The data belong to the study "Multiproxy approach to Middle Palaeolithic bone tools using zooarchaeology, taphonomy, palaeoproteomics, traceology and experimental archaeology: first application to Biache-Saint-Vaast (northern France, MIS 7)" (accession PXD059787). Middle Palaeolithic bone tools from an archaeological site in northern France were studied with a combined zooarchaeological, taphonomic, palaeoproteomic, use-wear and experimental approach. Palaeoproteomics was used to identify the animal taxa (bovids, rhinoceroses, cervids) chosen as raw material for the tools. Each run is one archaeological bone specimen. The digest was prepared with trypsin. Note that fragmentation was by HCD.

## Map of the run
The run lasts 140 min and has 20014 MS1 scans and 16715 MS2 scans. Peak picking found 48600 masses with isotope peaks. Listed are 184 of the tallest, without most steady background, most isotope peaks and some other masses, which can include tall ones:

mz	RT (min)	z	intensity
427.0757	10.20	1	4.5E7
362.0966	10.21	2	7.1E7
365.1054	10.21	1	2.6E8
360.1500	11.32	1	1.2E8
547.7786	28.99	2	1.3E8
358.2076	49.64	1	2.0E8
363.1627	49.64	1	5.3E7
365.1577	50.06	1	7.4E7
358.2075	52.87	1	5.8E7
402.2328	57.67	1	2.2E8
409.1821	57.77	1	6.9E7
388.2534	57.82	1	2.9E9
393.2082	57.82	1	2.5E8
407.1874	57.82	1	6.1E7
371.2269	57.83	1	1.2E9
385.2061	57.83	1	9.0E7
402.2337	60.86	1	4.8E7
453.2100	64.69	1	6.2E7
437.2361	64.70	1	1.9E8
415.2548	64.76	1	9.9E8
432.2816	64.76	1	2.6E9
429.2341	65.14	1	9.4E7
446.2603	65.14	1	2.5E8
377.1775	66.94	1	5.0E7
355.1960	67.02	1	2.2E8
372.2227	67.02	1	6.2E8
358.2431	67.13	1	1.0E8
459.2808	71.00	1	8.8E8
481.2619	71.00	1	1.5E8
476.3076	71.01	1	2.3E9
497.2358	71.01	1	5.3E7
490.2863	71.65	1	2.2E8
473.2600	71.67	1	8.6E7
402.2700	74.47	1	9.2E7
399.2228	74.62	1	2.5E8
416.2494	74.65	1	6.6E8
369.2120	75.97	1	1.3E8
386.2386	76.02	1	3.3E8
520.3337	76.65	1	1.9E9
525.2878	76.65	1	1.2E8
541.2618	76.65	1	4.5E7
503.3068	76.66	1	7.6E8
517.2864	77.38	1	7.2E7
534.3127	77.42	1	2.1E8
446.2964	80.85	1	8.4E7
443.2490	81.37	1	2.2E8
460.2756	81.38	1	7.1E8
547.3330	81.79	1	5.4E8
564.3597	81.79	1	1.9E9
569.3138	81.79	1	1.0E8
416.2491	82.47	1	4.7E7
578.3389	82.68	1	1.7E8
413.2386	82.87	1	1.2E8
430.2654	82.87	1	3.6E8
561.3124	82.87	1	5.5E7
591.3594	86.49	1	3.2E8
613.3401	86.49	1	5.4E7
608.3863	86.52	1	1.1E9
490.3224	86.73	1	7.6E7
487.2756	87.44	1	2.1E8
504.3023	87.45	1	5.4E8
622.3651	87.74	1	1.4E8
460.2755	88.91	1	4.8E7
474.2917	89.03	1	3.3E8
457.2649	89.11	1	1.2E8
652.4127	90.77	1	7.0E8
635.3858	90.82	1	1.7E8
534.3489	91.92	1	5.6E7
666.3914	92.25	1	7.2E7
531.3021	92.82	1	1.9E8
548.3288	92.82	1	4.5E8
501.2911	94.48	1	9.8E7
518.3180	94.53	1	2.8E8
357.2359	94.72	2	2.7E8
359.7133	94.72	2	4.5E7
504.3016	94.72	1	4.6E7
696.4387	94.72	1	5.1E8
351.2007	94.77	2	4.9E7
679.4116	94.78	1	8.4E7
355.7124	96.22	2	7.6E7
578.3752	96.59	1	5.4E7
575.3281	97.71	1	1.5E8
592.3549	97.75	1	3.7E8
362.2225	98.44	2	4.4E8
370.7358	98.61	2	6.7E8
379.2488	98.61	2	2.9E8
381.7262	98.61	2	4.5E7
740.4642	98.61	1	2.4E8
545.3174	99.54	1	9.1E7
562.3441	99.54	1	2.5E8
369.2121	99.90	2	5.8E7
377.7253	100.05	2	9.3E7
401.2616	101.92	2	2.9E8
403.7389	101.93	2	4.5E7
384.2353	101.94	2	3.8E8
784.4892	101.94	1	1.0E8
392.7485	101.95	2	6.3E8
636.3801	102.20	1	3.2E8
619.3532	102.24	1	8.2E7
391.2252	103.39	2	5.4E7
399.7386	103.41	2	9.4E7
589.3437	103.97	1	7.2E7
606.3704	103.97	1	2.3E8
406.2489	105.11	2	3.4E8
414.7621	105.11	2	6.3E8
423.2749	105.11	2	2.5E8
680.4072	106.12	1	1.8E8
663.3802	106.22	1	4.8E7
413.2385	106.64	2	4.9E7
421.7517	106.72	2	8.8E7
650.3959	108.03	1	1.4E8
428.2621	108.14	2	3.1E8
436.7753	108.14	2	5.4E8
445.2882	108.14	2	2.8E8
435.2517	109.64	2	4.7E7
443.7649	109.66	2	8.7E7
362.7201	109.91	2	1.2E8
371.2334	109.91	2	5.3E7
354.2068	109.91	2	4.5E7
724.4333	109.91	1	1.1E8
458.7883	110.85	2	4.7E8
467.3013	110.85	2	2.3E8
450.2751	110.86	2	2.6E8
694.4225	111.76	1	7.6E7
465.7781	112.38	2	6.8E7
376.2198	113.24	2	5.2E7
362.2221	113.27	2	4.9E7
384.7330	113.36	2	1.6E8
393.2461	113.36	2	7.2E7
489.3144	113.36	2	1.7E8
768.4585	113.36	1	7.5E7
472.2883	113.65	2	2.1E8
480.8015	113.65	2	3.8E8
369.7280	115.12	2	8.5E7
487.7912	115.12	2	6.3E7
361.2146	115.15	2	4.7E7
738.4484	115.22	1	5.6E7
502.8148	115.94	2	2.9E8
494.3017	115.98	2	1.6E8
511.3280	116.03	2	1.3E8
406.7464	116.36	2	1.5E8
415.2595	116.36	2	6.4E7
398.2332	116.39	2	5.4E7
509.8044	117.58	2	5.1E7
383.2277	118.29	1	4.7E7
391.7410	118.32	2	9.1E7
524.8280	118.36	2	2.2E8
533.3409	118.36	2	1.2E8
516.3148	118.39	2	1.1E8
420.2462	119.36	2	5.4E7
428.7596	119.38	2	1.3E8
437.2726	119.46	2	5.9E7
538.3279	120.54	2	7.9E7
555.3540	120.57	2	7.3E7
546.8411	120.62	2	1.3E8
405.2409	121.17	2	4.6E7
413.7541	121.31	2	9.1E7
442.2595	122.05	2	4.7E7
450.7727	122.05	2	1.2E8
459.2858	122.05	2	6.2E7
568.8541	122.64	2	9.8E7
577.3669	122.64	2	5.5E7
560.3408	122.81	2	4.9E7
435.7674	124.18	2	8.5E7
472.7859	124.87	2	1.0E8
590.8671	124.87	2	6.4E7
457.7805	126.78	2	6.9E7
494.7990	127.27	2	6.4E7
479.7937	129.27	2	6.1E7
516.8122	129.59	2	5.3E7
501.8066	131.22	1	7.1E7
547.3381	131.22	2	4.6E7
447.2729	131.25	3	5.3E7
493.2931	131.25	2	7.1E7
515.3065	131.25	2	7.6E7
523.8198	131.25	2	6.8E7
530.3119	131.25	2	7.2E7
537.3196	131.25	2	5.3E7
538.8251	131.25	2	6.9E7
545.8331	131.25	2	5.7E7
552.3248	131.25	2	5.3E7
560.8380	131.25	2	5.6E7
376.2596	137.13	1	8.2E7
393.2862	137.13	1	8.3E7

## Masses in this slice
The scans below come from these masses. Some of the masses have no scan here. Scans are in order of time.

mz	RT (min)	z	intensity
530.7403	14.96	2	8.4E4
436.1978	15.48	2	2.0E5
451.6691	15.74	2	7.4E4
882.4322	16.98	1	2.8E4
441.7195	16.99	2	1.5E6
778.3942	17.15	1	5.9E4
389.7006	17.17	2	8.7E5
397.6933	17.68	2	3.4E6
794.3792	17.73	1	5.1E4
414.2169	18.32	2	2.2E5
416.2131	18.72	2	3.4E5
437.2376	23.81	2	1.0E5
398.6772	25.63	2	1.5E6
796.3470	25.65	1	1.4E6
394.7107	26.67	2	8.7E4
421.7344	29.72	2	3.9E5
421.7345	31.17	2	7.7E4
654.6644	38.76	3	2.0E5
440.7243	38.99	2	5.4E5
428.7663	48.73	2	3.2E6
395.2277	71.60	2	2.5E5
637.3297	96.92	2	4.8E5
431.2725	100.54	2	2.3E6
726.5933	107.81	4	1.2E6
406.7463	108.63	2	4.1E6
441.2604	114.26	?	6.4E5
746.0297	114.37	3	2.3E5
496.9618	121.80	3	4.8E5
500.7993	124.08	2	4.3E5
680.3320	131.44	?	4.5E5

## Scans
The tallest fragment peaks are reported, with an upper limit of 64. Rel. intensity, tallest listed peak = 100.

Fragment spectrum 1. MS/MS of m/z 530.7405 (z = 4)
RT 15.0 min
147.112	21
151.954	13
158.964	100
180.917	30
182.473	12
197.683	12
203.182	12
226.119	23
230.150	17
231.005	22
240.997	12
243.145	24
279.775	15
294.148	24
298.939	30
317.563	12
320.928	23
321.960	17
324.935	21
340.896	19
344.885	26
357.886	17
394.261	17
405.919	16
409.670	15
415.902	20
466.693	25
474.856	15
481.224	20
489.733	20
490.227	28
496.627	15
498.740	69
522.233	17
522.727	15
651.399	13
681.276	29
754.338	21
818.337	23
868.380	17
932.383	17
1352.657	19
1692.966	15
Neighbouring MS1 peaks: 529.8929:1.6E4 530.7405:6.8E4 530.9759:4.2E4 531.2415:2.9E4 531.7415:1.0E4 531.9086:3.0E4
Peaks accounted for: nothing assigned
Peptide call: none found

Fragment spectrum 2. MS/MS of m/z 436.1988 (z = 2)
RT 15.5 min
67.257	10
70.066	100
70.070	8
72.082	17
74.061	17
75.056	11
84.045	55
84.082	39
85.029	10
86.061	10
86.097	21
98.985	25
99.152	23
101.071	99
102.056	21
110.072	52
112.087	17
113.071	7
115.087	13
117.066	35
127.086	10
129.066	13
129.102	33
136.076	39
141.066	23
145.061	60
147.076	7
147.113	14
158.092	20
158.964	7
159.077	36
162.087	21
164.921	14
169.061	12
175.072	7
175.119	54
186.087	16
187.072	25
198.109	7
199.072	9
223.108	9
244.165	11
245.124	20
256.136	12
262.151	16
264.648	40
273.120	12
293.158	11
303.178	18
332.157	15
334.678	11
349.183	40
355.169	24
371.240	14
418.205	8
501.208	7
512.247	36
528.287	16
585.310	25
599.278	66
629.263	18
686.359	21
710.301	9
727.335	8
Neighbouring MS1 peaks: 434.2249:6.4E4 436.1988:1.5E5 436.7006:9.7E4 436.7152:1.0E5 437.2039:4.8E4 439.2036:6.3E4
Peaks accounted for: {"175.119": "y1", "262.151": "y2", "349.183": "y3", "512.247": "y4", "599.278": "y5", "727.335": "y6", "145.061": "b2", "273.120": "b3", "158.092": "y1-NH3", "332.157": "y3-NH3", "355.169": "y6-H2O 2+", "117.066": "a2", "245.124": "a3", "84.045": "Imm-Q-NH3", "101.071": "Imm-Q", "112.087": "Imm-R-NH3", "136.076": "Imm-Y"}
Peptide call: SGQSYSSR, 0.99

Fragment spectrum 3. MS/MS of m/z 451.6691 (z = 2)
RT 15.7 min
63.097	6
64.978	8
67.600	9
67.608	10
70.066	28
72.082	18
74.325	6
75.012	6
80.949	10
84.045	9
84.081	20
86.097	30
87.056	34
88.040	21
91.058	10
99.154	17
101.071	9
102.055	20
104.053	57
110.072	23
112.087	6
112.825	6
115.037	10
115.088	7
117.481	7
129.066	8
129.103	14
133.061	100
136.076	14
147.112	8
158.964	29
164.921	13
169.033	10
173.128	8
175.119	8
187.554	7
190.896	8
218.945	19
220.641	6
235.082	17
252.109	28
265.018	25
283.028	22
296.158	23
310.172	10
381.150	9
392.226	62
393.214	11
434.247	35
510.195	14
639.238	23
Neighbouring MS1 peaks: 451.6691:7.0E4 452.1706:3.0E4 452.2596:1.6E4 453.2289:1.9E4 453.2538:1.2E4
Peaks accounted for: {"133.061": "y1", "252.109": "b2", "381.150": "b3", "510.195": "b4", "639.238": "b5", "235.082": "b2-NH3", "87.056": "a1", "84.045": "Imm-E-H2O", "102.055": "Imm-E", "104.053": "Imm-M", "110.072": "Imm-H"}
Peptide call: NHEEEMN, 0.95

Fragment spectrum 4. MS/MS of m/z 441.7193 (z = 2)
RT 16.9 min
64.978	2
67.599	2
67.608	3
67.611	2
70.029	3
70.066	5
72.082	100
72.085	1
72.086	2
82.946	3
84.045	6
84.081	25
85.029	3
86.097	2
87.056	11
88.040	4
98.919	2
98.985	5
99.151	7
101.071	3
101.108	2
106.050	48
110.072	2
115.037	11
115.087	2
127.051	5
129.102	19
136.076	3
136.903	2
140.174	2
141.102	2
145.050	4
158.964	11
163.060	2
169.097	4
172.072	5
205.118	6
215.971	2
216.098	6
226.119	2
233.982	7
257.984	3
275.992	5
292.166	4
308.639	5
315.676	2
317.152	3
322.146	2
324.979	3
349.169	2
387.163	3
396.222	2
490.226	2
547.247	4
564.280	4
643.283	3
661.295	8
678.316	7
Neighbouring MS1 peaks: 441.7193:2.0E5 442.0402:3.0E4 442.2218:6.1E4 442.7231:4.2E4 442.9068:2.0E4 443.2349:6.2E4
Peaks accounted for: {"106.050": "y1", "205.118": "y2", "292.166": "b2", "564.280": "b5", "678.316": "b6", "88.040": "y1-H2O", "490.226": "b4-NH3", "547.247": "b5-NH3", "661.295": "b6-NH3", "101.108": "a1", "172.072": "internal-GN", "216.098": "internal-SQ", "387.163": "internal-SQGN", "72.082": "Imm-V", "84.045": "Imm-Q-NH3", "84.081": "Imm-K-NH3", "87.056": "Imm-N", "101.071": "Imm-Q", "136.076": "Imm-Y"}
Peptide call: KYSQGNVS, 0.90

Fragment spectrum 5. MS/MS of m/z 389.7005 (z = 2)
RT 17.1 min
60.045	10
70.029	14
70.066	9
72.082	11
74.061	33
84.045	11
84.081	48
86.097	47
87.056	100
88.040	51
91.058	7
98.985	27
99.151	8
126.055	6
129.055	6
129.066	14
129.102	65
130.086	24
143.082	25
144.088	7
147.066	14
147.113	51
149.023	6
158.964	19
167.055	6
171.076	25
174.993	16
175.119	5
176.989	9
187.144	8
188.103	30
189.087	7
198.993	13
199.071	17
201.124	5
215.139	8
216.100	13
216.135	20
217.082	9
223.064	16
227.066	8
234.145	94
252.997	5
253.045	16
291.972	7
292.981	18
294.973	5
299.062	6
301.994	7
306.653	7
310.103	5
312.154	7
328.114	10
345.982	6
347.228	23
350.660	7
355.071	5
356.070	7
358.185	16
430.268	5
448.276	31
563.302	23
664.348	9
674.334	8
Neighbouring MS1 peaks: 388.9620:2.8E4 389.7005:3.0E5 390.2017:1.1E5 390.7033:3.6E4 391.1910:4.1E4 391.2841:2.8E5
Peaks accounted for: {"147.113": "y1", "234.145": "y2", "347.228": "y3", "448.276": "y4", "563.302": "y5", "664.348": "y6", "216.100": "b2", "129.102": "y1-H2O", "130.086": "y1-NH3", "216.135": "y2-H2O", "430.268": "y4-H2O", "199.071": "b2-NH3", "87.056": "a1", "188.103": "a2", "187.144": "internal-TL-CO", "189.087": "internal-TD-CO", "201.124": "internal-LS", "215.139": "internal-TL", "217.082": "internal-TD", "60.045": "Imm-S", "74.061": "Imm-T", "84.081": "Imm-K-NH3", "86.097": "Imm-L/I", "88.040": "Imm-D"}
Peptide call: NTDTLSK, 0.99

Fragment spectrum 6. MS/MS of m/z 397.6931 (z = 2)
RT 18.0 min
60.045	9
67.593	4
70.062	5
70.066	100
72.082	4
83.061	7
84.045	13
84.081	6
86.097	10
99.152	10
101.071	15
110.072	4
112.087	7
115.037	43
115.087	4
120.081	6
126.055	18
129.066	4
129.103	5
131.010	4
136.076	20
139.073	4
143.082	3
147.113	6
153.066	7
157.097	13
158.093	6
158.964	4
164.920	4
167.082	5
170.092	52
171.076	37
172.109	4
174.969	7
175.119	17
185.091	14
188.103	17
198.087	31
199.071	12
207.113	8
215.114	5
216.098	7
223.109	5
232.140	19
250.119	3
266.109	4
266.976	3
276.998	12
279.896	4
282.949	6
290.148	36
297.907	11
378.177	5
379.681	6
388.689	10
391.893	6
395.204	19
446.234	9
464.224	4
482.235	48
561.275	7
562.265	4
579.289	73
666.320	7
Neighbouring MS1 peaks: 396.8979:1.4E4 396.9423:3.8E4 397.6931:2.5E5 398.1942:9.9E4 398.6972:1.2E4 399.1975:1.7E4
Peaks accounted for: {"175.119": "y1", "232.140": "y2", "395.204": "y3", "482.235": "y4", "579.289": "y5", "290.148": "y5 2+", "666.320": "y6", "216.098": "b2", "158.093": "y1-NH3", "215.114": "y2-NH3", "378.177": "y3-NH3", "464.224": "y4-H2O", "561.275": "y5-H2O", "562.265": "y5-NH3", "198.087": "b2-H2O", "199.071": "b2-NH3", "101.071": "a1", "188.103": "a2", "388.689": "p-H2O 2+", "157.097": "internal-SP-CO", "167.082": "internal-SP-H2O", "185.091": "internal-SP", "60.045": "Imm-S", "70.066": "Imm-P", "84.045": "Imm-Q-NH3", "112.087": "Imm-R-NH3", "136.076": "Imm-Y"}
Peptide call: QSPSYGR, 0.99

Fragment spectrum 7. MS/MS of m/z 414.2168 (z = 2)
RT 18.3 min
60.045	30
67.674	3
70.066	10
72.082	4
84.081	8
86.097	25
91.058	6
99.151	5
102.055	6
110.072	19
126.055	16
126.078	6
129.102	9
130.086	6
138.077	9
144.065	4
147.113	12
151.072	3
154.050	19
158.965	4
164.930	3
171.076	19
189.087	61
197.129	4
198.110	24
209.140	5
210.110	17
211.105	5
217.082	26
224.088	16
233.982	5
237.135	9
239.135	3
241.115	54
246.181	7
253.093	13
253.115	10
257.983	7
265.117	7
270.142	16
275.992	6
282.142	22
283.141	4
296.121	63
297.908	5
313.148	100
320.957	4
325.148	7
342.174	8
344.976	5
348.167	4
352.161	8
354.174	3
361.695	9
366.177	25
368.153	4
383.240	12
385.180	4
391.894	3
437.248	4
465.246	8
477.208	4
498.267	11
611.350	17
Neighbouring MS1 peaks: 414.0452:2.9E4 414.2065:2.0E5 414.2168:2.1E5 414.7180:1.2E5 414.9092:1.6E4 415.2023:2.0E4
Peaks accounted for: {"147.113": "y1", "246.181": "y2", "383.240": "y3", "498.267": "y4", "611.350": "y5", "217.082": "b2", "129.102": "y1-H2O", "130.086": "y1-NH3", "361.695": "y6-H2O 2+", "60.045": "a1", "189.087": "a2", "352.161": "internal-DHV", "366.177": "internal-IDH", "465.246": "internal-IDHV", "72.082": "Imm-V", "84.081": "Imm-K-NH3", "86.097": "Imm-L/I", "102.055": "Imm-E", "110.072": "Imm-H"}
Peptide call: SEIDHVK, 0.75

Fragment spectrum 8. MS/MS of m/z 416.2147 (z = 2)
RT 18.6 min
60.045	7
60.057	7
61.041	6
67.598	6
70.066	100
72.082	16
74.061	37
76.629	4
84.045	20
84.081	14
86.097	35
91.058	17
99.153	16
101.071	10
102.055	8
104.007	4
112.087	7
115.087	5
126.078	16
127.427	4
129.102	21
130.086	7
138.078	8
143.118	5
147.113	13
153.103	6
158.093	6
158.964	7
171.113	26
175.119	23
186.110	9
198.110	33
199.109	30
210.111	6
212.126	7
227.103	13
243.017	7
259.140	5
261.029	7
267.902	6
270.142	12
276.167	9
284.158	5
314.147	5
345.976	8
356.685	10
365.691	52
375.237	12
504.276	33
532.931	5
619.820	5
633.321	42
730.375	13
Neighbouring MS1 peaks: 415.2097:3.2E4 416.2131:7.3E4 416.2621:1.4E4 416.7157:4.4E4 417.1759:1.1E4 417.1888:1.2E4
Peaks accounted for: {"175.119": "y1", "276.167": "y2", "375.237": "y3", "504.276": "y4", "633.321": "y5", "730.375": "y6", "365.691": "y6 2+", "199.109": "b2", "158.093": "y1-NH3", "259.140": "y2-NH3", "356.685": "y6-H2O 2+", "74.061": "a1", "171.113": "a2", "227.103": "internal-PE", "70.066": "Imm-P", "72.082": "Imm-V", "84.045": "Imm-E-H2O", "102.055": "Imm-E", "112.087": "Imm-R-NH3"}
Peptide call: TPEEVTR, 0.99

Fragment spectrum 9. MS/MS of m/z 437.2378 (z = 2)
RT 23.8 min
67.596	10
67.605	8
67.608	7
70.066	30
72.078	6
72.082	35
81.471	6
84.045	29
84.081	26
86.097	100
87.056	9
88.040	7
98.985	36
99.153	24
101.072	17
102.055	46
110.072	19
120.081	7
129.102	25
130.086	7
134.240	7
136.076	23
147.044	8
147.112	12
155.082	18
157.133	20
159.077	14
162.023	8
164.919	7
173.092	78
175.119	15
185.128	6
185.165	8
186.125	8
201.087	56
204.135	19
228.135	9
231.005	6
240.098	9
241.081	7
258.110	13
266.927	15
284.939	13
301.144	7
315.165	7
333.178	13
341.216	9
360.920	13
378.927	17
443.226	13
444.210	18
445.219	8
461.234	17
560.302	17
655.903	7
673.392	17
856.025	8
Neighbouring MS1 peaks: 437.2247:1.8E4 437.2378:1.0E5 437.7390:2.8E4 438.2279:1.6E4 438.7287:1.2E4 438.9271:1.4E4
Peaks accounted for: {"147.112": "y1", "204.135": "y2", "333.178": "y3", "461.234": "y4", "560.302": "y5", "673.392": "y6", "201.087": "b2", "129.102": "y1-H2O", "130.086": "y1-NH3", "186.125": "y2-H2O", "315.165": "y3-H2O", "443.226": "y4-H2O", "444.210": "y4-NH3", "173.092": "a2", "228.135": "internal-VQ", "240.098": "internal-QE-H2O", "258.110": "internal-QE", "341.216": "internal-LVQ", "72.082": "Imm-V", "84.045": "Imm-E-H2O", "84.081": "Imm-K-NH3", "86.097": "Imm-L/I", "101.072": "Imm-Q", "102.055": "Imm-E"}
Peptide call: AELVQEGK, 0.99

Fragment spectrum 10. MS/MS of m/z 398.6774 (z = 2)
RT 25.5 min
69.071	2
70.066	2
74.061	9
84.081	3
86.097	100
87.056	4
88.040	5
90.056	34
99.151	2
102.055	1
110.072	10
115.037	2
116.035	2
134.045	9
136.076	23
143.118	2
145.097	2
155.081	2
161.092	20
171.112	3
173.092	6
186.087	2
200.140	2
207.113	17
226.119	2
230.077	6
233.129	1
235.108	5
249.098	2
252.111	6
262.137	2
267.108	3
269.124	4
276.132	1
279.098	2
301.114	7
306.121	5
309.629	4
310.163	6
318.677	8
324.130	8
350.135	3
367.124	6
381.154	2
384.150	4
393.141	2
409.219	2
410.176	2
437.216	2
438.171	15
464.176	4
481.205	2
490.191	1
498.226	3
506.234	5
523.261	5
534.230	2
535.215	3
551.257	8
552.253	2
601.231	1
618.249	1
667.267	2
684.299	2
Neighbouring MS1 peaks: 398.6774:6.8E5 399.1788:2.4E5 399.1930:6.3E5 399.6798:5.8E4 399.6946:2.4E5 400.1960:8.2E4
Peaks accounted for: {"90.056": "y1", "161.092": "y2", "262.137": "y3", "235.108": "b2", "350.135": "b3", "464.176": "b4", "535.215": "b5", "618.249": "b6-H2O", "207.113": "a2", "301.114": "internal-DNA", "393.141": "internal-YDN", "74.061": "Imm-T", "87.056": "Imm-N", "88.040": "Imm-D", "136.076": "Imm-Y"}
Peptide call: AYDNATAA, 0.99

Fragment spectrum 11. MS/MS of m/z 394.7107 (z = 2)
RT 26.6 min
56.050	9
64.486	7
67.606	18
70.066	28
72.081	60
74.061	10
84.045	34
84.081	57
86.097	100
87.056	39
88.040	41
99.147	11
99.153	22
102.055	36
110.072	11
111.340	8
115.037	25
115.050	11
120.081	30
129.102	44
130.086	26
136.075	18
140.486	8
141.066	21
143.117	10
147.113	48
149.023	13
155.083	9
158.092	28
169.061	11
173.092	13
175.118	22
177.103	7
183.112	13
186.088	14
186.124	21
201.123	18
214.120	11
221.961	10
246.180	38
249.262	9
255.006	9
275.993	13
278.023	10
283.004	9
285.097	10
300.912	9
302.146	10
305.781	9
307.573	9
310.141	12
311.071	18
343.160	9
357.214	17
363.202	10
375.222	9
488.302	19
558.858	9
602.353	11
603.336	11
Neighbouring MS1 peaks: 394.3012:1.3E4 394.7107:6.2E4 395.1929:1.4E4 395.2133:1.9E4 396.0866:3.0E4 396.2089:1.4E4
Peaks accounted for: {"147.113": "y1", "246.180": "y2", "375.222": "y3", "603.336": "y5", "186.088": "b2", "129.102": "y1-H2O", "130.086": "y1-NH3", "357.214": "y3-H2O", "169.061": "b2-NH3", "158.092": "a2", "343.160": "internal-NEV", "72.081": "Imm-V", "84.045": "Imm-E-H2O", "84.081": "Imm-K-NH3", "87.056": "Imm-N", "102.055": "Imm-E"}
Peptide call: ANEVEVK, 0.35; NADELVK, 0.20
More than one sequence is compatible with the scan.

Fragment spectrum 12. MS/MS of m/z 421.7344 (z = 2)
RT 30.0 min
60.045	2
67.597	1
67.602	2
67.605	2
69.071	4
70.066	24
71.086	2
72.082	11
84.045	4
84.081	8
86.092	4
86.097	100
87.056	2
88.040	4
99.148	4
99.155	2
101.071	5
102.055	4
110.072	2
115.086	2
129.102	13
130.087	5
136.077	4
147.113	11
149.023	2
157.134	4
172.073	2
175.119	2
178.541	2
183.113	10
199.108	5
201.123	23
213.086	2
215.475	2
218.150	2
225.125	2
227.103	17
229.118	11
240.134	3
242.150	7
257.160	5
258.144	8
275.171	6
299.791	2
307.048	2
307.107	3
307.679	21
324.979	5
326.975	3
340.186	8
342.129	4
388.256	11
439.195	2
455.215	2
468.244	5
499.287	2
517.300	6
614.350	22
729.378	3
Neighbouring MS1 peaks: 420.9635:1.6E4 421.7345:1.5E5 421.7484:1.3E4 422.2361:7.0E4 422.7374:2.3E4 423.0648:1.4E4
Peaks accounted for: {"147.113": "y1", "275.171": "y2", "388.256": "y3", "517.300": "y4", "614.350": "y5", "307.679": "y5 2+", "729.378": "y6", "229.118": "b2", "455.215": "b4", "129.102": "y1-H2O", "130.087": "y1-NH3", "257.160": "y2-H2O", "258.144": "y2-NH3", "499.287": "y4-H2O", "201.123": "a2", "199.108": "internal-PE-CO", "213.086": "internal-DP", "227.103": "internal-PE", "242.150": "internal-IQ", "340.186": "internal-PEI", "342.129": "internal-DPE", "468.244": "internal-PEIQ", "70.066": "Imm-P", "84.045": "Imm-E-H2O", "84.081": "Imm-K-NH3", "86.097": "Imm-L/I", "88.040": "Imm-D", "101.071": "Imm-Q", "102.055": "Imm-E"}
Peptide call: IDPEIQK, 0.75; LDPEIQK, 0.25
The I/L forms fit the peaks equally well.

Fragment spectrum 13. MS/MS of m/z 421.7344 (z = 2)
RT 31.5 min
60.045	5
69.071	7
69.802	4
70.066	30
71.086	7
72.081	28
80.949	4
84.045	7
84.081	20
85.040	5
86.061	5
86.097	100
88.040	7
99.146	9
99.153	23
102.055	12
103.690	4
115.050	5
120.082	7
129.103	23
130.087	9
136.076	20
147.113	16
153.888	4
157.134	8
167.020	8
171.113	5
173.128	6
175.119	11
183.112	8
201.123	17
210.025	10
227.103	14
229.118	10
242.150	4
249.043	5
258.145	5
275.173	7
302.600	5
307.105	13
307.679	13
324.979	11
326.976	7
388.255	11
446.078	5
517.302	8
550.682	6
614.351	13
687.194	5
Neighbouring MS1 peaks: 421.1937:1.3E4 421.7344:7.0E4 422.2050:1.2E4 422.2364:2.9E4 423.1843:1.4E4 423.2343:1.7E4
Peaks accounted for: {"147.113": "y1", "275.173": "y2", "388.255": "y3", "517.302": "y4", "614.351": "y5", "307.679": "y5 2+", "229.118": "b2", "129.103": "y1-H2O", "130.087": "y1-NH3", "258.145": "y2-NH3", "201.123": "a2", "227.103": "internal-PE", "242.150": "internal-IQ", "70.066": "Imm-P", "84.045": "Imm-E-H2O", "84.081": "Imm-K-NH3", "86.097": "Imm-L/I", "88.040": "Imm-D", "102.055": "Imm-E"}
Peptide call: IDPEIQK, 0.75; LDPEIQK, 0.25
The I/L forms fit the peaks equally well.

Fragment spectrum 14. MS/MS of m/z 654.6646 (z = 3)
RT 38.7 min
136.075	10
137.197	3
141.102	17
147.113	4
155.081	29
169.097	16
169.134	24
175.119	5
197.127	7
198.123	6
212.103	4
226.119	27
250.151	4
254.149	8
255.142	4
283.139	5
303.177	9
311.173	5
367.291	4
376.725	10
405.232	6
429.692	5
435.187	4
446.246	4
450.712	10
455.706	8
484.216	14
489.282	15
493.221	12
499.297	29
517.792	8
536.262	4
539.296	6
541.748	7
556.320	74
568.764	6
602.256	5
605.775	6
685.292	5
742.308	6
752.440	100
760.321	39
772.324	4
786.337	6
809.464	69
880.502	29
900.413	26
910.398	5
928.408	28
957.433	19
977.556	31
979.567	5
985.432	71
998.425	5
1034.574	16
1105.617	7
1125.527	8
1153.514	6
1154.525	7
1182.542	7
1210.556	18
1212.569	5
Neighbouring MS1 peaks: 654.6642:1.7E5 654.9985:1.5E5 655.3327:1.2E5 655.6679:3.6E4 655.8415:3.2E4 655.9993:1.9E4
Peaks accounted for: {"175.119": "y1", "303.177": "y3", "499.297": "y5", "250.151": "y5 2+", "556.320": "y6", "752.440": "y8", "376.725": "y8 2+", "809.464": "y9", "405.232": "y9 2+", "880.502": "y10", "977.556": "y11", "489.282": "y11 2+", "1034.574": "y12", "517.792": "y12 2+", "1105.617": "y13", "602.256": "b6", "760.321": "b8", "928.408": "b10", "985.432": "b11", "493.221": "b11 2+", "541.748": "b12 2+", "1153.514": "b13", "1210.556": "b14", "605.775": "b14 2+", "539.296": "y6-NH3", "685.292": "b7-H2O", "742.308": "b8-H2O", "910.398": "b10-H2O", "455.706": "b10-H2O 2+", "484.216": "b11-H2O 2+", "900.413": "a10", "957.433": "a11", "1125.527": "a13", "1182.542": "a14", "141.102": "internal-PA-CO", "155.081": "internal-GP", "169.097": "internal-PA", "169.134": "internal-PV-CO", "197.127": "internal-PV", "226.119": "internal-GPA", "254.149": "internal-GPV", "283.139": "internal-GPAG", "311.173": "internal-GPVG", "1154.525": "b13 M+1"}
Peptide call: SGDRGETGPAGPAGPVGPVGAR, 0.99

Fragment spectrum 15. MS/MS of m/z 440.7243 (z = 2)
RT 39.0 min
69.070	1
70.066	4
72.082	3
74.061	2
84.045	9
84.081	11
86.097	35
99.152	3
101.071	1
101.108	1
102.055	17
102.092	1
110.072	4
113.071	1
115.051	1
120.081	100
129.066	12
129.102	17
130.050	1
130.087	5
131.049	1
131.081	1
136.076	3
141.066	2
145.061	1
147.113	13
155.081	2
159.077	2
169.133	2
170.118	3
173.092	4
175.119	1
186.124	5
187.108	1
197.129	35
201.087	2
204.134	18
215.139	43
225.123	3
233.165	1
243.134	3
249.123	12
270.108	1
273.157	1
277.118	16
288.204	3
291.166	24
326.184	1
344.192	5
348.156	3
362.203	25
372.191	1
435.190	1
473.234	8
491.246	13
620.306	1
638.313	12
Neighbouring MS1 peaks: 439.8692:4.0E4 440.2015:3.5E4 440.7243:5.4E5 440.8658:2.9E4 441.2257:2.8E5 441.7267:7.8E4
Peaks accounted for: {"147.113": "y1", "204.134": "y2", "291.166": "y3", "362.203": "y4", "491.246": "y5", "638.313": "y6", "243.134": "b2", "129.102": "y1-H2O", "130.087": "y1-NH3", "186.124": "y2-H2O", "187.108": "y2-NH3", "273.157": "y3-H2O", "344.192": "y4-H2O", "173.092": "y4-NH3 2+", "473.234": "y5-H2O", "620.306": "y6-H2O", "225.123": "b2-H2O", "372.191": "b3-H2O", "102.055": "a1", "215.139": "a2", "131.081": "internal-AS-CO", "141.066": "internal-AS-H2O", "145.061": "internal-SG", "159.077": "internal-AS", "201.087": "internal-EA", "249.123": "internal-FE-CO", "277.118": "internal-FE", "348.156": "internal-FEA", "435.190": "internal-FEAS", "84.045": "Imm-E-H2O", "84.081": "Imm-K-NH3", "86.097": "Imm-L/I", "101.108": "Imm-K", "120.081": "Imm-F"}
Peptide call: EIFEASGK, 0.99

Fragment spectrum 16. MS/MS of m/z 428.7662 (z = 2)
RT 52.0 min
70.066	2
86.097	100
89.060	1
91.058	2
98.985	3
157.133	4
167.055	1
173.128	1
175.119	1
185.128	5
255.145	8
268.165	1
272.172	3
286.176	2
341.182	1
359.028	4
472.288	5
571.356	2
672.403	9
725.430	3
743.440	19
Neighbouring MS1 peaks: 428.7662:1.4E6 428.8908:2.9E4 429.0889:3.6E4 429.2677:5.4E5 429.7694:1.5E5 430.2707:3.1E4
Peaks accounted for: {"175.119": "y1", "272.172": "y2", "472.288": "y4", "672.403": "y6", "743.440": "y7", "185.128": "b2", "255.145": "y2-NH3", "725.430": "y7-H2O", "157.133": "a2", "70.066": "Imm-P", "86.097": "Imm-L/I"}
Peptide call: LASLLSPR, 0.45; LALSSLPR, 0.40
More than one sequence is compatible with the scan.

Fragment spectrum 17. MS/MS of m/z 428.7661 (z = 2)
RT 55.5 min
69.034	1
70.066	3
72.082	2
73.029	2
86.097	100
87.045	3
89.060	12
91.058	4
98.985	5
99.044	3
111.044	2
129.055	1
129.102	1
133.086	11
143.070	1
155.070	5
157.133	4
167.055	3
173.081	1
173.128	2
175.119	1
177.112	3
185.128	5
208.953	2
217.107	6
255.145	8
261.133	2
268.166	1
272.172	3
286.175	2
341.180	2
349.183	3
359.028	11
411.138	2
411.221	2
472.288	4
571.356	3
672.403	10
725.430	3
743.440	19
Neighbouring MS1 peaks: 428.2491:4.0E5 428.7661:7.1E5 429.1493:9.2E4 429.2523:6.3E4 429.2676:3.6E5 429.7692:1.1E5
Peaks accounted for: {"175.119": "y1", "272.172": "y2", "472.288": "y4", "672.403": "y6", "743.440": "y7", "185.128": "b2", "255.145": "y2-NH3", "725.430": "y7-H2O", "157.133": "a2", "70.066": "Imm-P", "86.097": "Imm-L/I"}
Peptide call: LALSSLPR, 0.55; LASLLSPR, 0.40
More than one sequence is compatible with the scan.

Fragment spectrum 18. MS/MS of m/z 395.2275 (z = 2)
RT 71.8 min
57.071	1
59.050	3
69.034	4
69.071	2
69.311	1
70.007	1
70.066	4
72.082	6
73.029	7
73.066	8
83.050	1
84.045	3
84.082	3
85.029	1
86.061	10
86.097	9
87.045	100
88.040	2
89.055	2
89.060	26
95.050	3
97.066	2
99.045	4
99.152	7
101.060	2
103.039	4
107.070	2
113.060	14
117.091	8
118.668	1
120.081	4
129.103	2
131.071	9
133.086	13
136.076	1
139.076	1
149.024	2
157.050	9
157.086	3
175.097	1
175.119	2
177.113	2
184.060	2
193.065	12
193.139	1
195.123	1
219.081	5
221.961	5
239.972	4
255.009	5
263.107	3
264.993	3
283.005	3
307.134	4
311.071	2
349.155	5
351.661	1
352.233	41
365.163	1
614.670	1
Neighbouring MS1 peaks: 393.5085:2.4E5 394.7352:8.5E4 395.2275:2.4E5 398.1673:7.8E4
Peaks accounted for: nothing assigned
Peptide call: unassigned

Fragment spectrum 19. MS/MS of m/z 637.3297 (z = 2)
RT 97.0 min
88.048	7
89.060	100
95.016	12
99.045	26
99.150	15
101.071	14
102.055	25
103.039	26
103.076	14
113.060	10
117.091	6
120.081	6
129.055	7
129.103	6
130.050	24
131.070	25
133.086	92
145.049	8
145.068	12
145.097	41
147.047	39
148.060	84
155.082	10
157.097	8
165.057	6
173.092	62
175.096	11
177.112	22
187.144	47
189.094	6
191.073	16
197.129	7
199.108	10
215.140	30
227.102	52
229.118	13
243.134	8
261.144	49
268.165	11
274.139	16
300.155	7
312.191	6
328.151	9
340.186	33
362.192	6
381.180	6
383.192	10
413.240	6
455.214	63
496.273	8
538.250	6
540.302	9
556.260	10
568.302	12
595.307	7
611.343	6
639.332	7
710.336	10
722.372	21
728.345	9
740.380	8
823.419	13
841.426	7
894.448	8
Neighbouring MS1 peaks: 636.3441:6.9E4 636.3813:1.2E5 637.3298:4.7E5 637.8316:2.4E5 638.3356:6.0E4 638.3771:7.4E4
Peaks accounted for: {"148.060": "y1", "261.144": "y2", "362.192": "y3", "173.092": "b2", "274.139": "b3", "728.345": "b7", "841.426": "b8", "130.050": "y1-H2O", "243.134": "y2-H2O", "155.082": "b2-H2O", "595.307": "b6-H2O", "710.336": "b7-H2O", "823.419": "b8-H2O", "894.448": "b9-H2O", "145.097": "a2", "300.155": "internal-DLA", "328.151": "internal-TPE", "340.186": "internal-PEI", "413.240": "internal-IDLA", "455.214": "internal-PEID", "639.332": "internal-PEIDLA", "102.055": "Imm-E"}
Peptide call: TATPEIDLATLE, 0.99

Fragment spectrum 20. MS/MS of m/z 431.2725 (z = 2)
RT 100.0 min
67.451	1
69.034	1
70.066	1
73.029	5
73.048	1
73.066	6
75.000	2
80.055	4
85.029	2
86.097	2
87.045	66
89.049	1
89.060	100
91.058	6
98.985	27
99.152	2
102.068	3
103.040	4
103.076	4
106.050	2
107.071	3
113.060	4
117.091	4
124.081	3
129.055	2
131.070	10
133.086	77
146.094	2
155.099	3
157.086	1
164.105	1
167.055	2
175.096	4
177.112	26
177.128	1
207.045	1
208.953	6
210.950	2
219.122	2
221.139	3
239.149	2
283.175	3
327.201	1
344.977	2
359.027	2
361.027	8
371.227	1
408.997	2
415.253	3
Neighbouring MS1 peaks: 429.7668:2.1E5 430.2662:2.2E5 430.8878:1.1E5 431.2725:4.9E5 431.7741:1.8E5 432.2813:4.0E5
Peaks accounted for: nothing assigned
Peptide call: unidentified

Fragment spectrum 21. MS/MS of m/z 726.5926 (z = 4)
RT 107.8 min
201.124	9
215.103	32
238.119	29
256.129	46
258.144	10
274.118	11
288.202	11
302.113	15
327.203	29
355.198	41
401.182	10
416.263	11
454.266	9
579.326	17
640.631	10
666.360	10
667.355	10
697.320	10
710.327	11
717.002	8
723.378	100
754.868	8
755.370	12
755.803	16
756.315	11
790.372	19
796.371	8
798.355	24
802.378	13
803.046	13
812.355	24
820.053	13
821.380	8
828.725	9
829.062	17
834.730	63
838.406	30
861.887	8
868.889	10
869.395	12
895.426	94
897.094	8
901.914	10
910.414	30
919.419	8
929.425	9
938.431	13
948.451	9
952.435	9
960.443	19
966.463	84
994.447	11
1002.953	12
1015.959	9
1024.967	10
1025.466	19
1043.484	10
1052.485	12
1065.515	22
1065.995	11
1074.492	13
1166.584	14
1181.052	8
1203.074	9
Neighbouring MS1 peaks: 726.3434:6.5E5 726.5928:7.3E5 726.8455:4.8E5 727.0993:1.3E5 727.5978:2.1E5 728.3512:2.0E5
Peaks accounted for: nothing assigned
Peptide call: no reliable match

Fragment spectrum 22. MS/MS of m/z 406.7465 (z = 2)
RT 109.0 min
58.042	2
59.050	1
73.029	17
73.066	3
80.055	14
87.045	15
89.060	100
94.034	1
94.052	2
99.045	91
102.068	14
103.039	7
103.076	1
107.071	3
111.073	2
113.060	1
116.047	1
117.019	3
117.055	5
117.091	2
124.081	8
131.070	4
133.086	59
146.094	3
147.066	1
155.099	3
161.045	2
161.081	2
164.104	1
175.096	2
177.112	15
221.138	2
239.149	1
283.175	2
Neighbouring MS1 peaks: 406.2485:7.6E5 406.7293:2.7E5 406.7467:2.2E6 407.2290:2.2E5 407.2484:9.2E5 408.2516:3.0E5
Peaks accounted for: nothing assigned
Peptide call: unassigned

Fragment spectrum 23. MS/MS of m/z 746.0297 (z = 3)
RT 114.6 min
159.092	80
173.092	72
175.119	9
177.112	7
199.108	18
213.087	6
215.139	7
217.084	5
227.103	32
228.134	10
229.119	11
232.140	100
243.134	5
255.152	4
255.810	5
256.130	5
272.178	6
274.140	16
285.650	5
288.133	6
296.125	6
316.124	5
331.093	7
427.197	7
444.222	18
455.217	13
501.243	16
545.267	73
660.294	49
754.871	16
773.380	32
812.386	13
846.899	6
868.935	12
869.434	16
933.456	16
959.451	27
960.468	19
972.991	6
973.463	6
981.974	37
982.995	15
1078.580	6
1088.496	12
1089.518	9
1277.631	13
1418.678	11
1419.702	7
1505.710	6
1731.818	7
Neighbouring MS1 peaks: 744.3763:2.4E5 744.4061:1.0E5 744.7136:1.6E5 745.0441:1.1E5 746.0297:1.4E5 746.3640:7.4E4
Peaks accounted for: {"175.119": "y1", "232.140": "y2", "444.222": "y4", "545.267": "y5", "660.294": "y6", "773.380": "y7", "959.451": "y8", "754.871": "y13 2+", "812.386": "y14 2+", "868.935": "y15 2+", "933.456": "y16 2+", "981.974": "y17 2+", "173.092": "b2", "274.140": "b3", "1277.631": "b12", "427.197": "y4-NH3", "973.463": "y17-NH3 2+", "256.130": "b3-H2O", "199.108": "internal-TP", "213.087": "internal-PD", "215.139": "internal-TL", "217.084": "internal-DT", "227.103": "internal-PE", "229.119": "internal-ID", "243.134": "internal-EI", "455.217": "internal-PEID", "159.092": "Imm-W", "869.434": "y15 2+ M+1"}
Peptide call: TATPEIDLATLEWIDTPDGR, carrying a sodium ion in place of a proton (+21.982 Da) at an undetermined site, 0.90

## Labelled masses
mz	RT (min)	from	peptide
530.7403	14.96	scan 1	unknown
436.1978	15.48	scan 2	SGQSYSSR
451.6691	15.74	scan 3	NHEEEMN
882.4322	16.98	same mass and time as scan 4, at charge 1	KYSQGNVS
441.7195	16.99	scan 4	KYSQGNVS
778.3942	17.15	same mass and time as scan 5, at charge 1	NTDTLSK
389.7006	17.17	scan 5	NTDTLSK
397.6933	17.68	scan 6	QSPSYGR
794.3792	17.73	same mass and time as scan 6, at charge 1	QSPSYGR
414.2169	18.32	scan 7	SEIDHVK (uncertain)
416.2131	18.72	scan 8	TPEEVTR
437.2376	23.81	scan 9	AELVQEGK
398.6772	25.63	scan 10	AYDNATAA
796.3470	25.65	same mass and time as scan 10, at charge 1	AYDNATAA
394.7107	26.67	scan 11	ANEVEVK (only a guess)
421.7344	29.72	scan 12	IDPEIQK (I or L uncertain)
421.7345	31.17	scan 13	IDPEIQK (I or L uncertain)
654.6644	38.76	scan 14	SGDRGETGPAGPAGPVGPVGAR
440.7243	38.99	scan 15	EIFEASGK
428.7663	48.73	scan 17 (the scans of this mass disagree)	LALSSLPR (uncertain)
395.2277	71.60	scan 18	unknown
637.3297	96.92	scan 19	TATPEIDLATLE
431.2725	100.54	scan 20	unknown
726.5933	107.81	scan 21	unknown
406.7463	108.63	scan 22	likely an ethoxylated polymer, in a series 44.026 Da apart in neutral mass
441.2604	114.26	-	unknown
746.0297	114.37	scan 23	TATPEIDLATLEWIDTPDGR + a sodium ion in place of a proton (+21.982 Da) (site open)
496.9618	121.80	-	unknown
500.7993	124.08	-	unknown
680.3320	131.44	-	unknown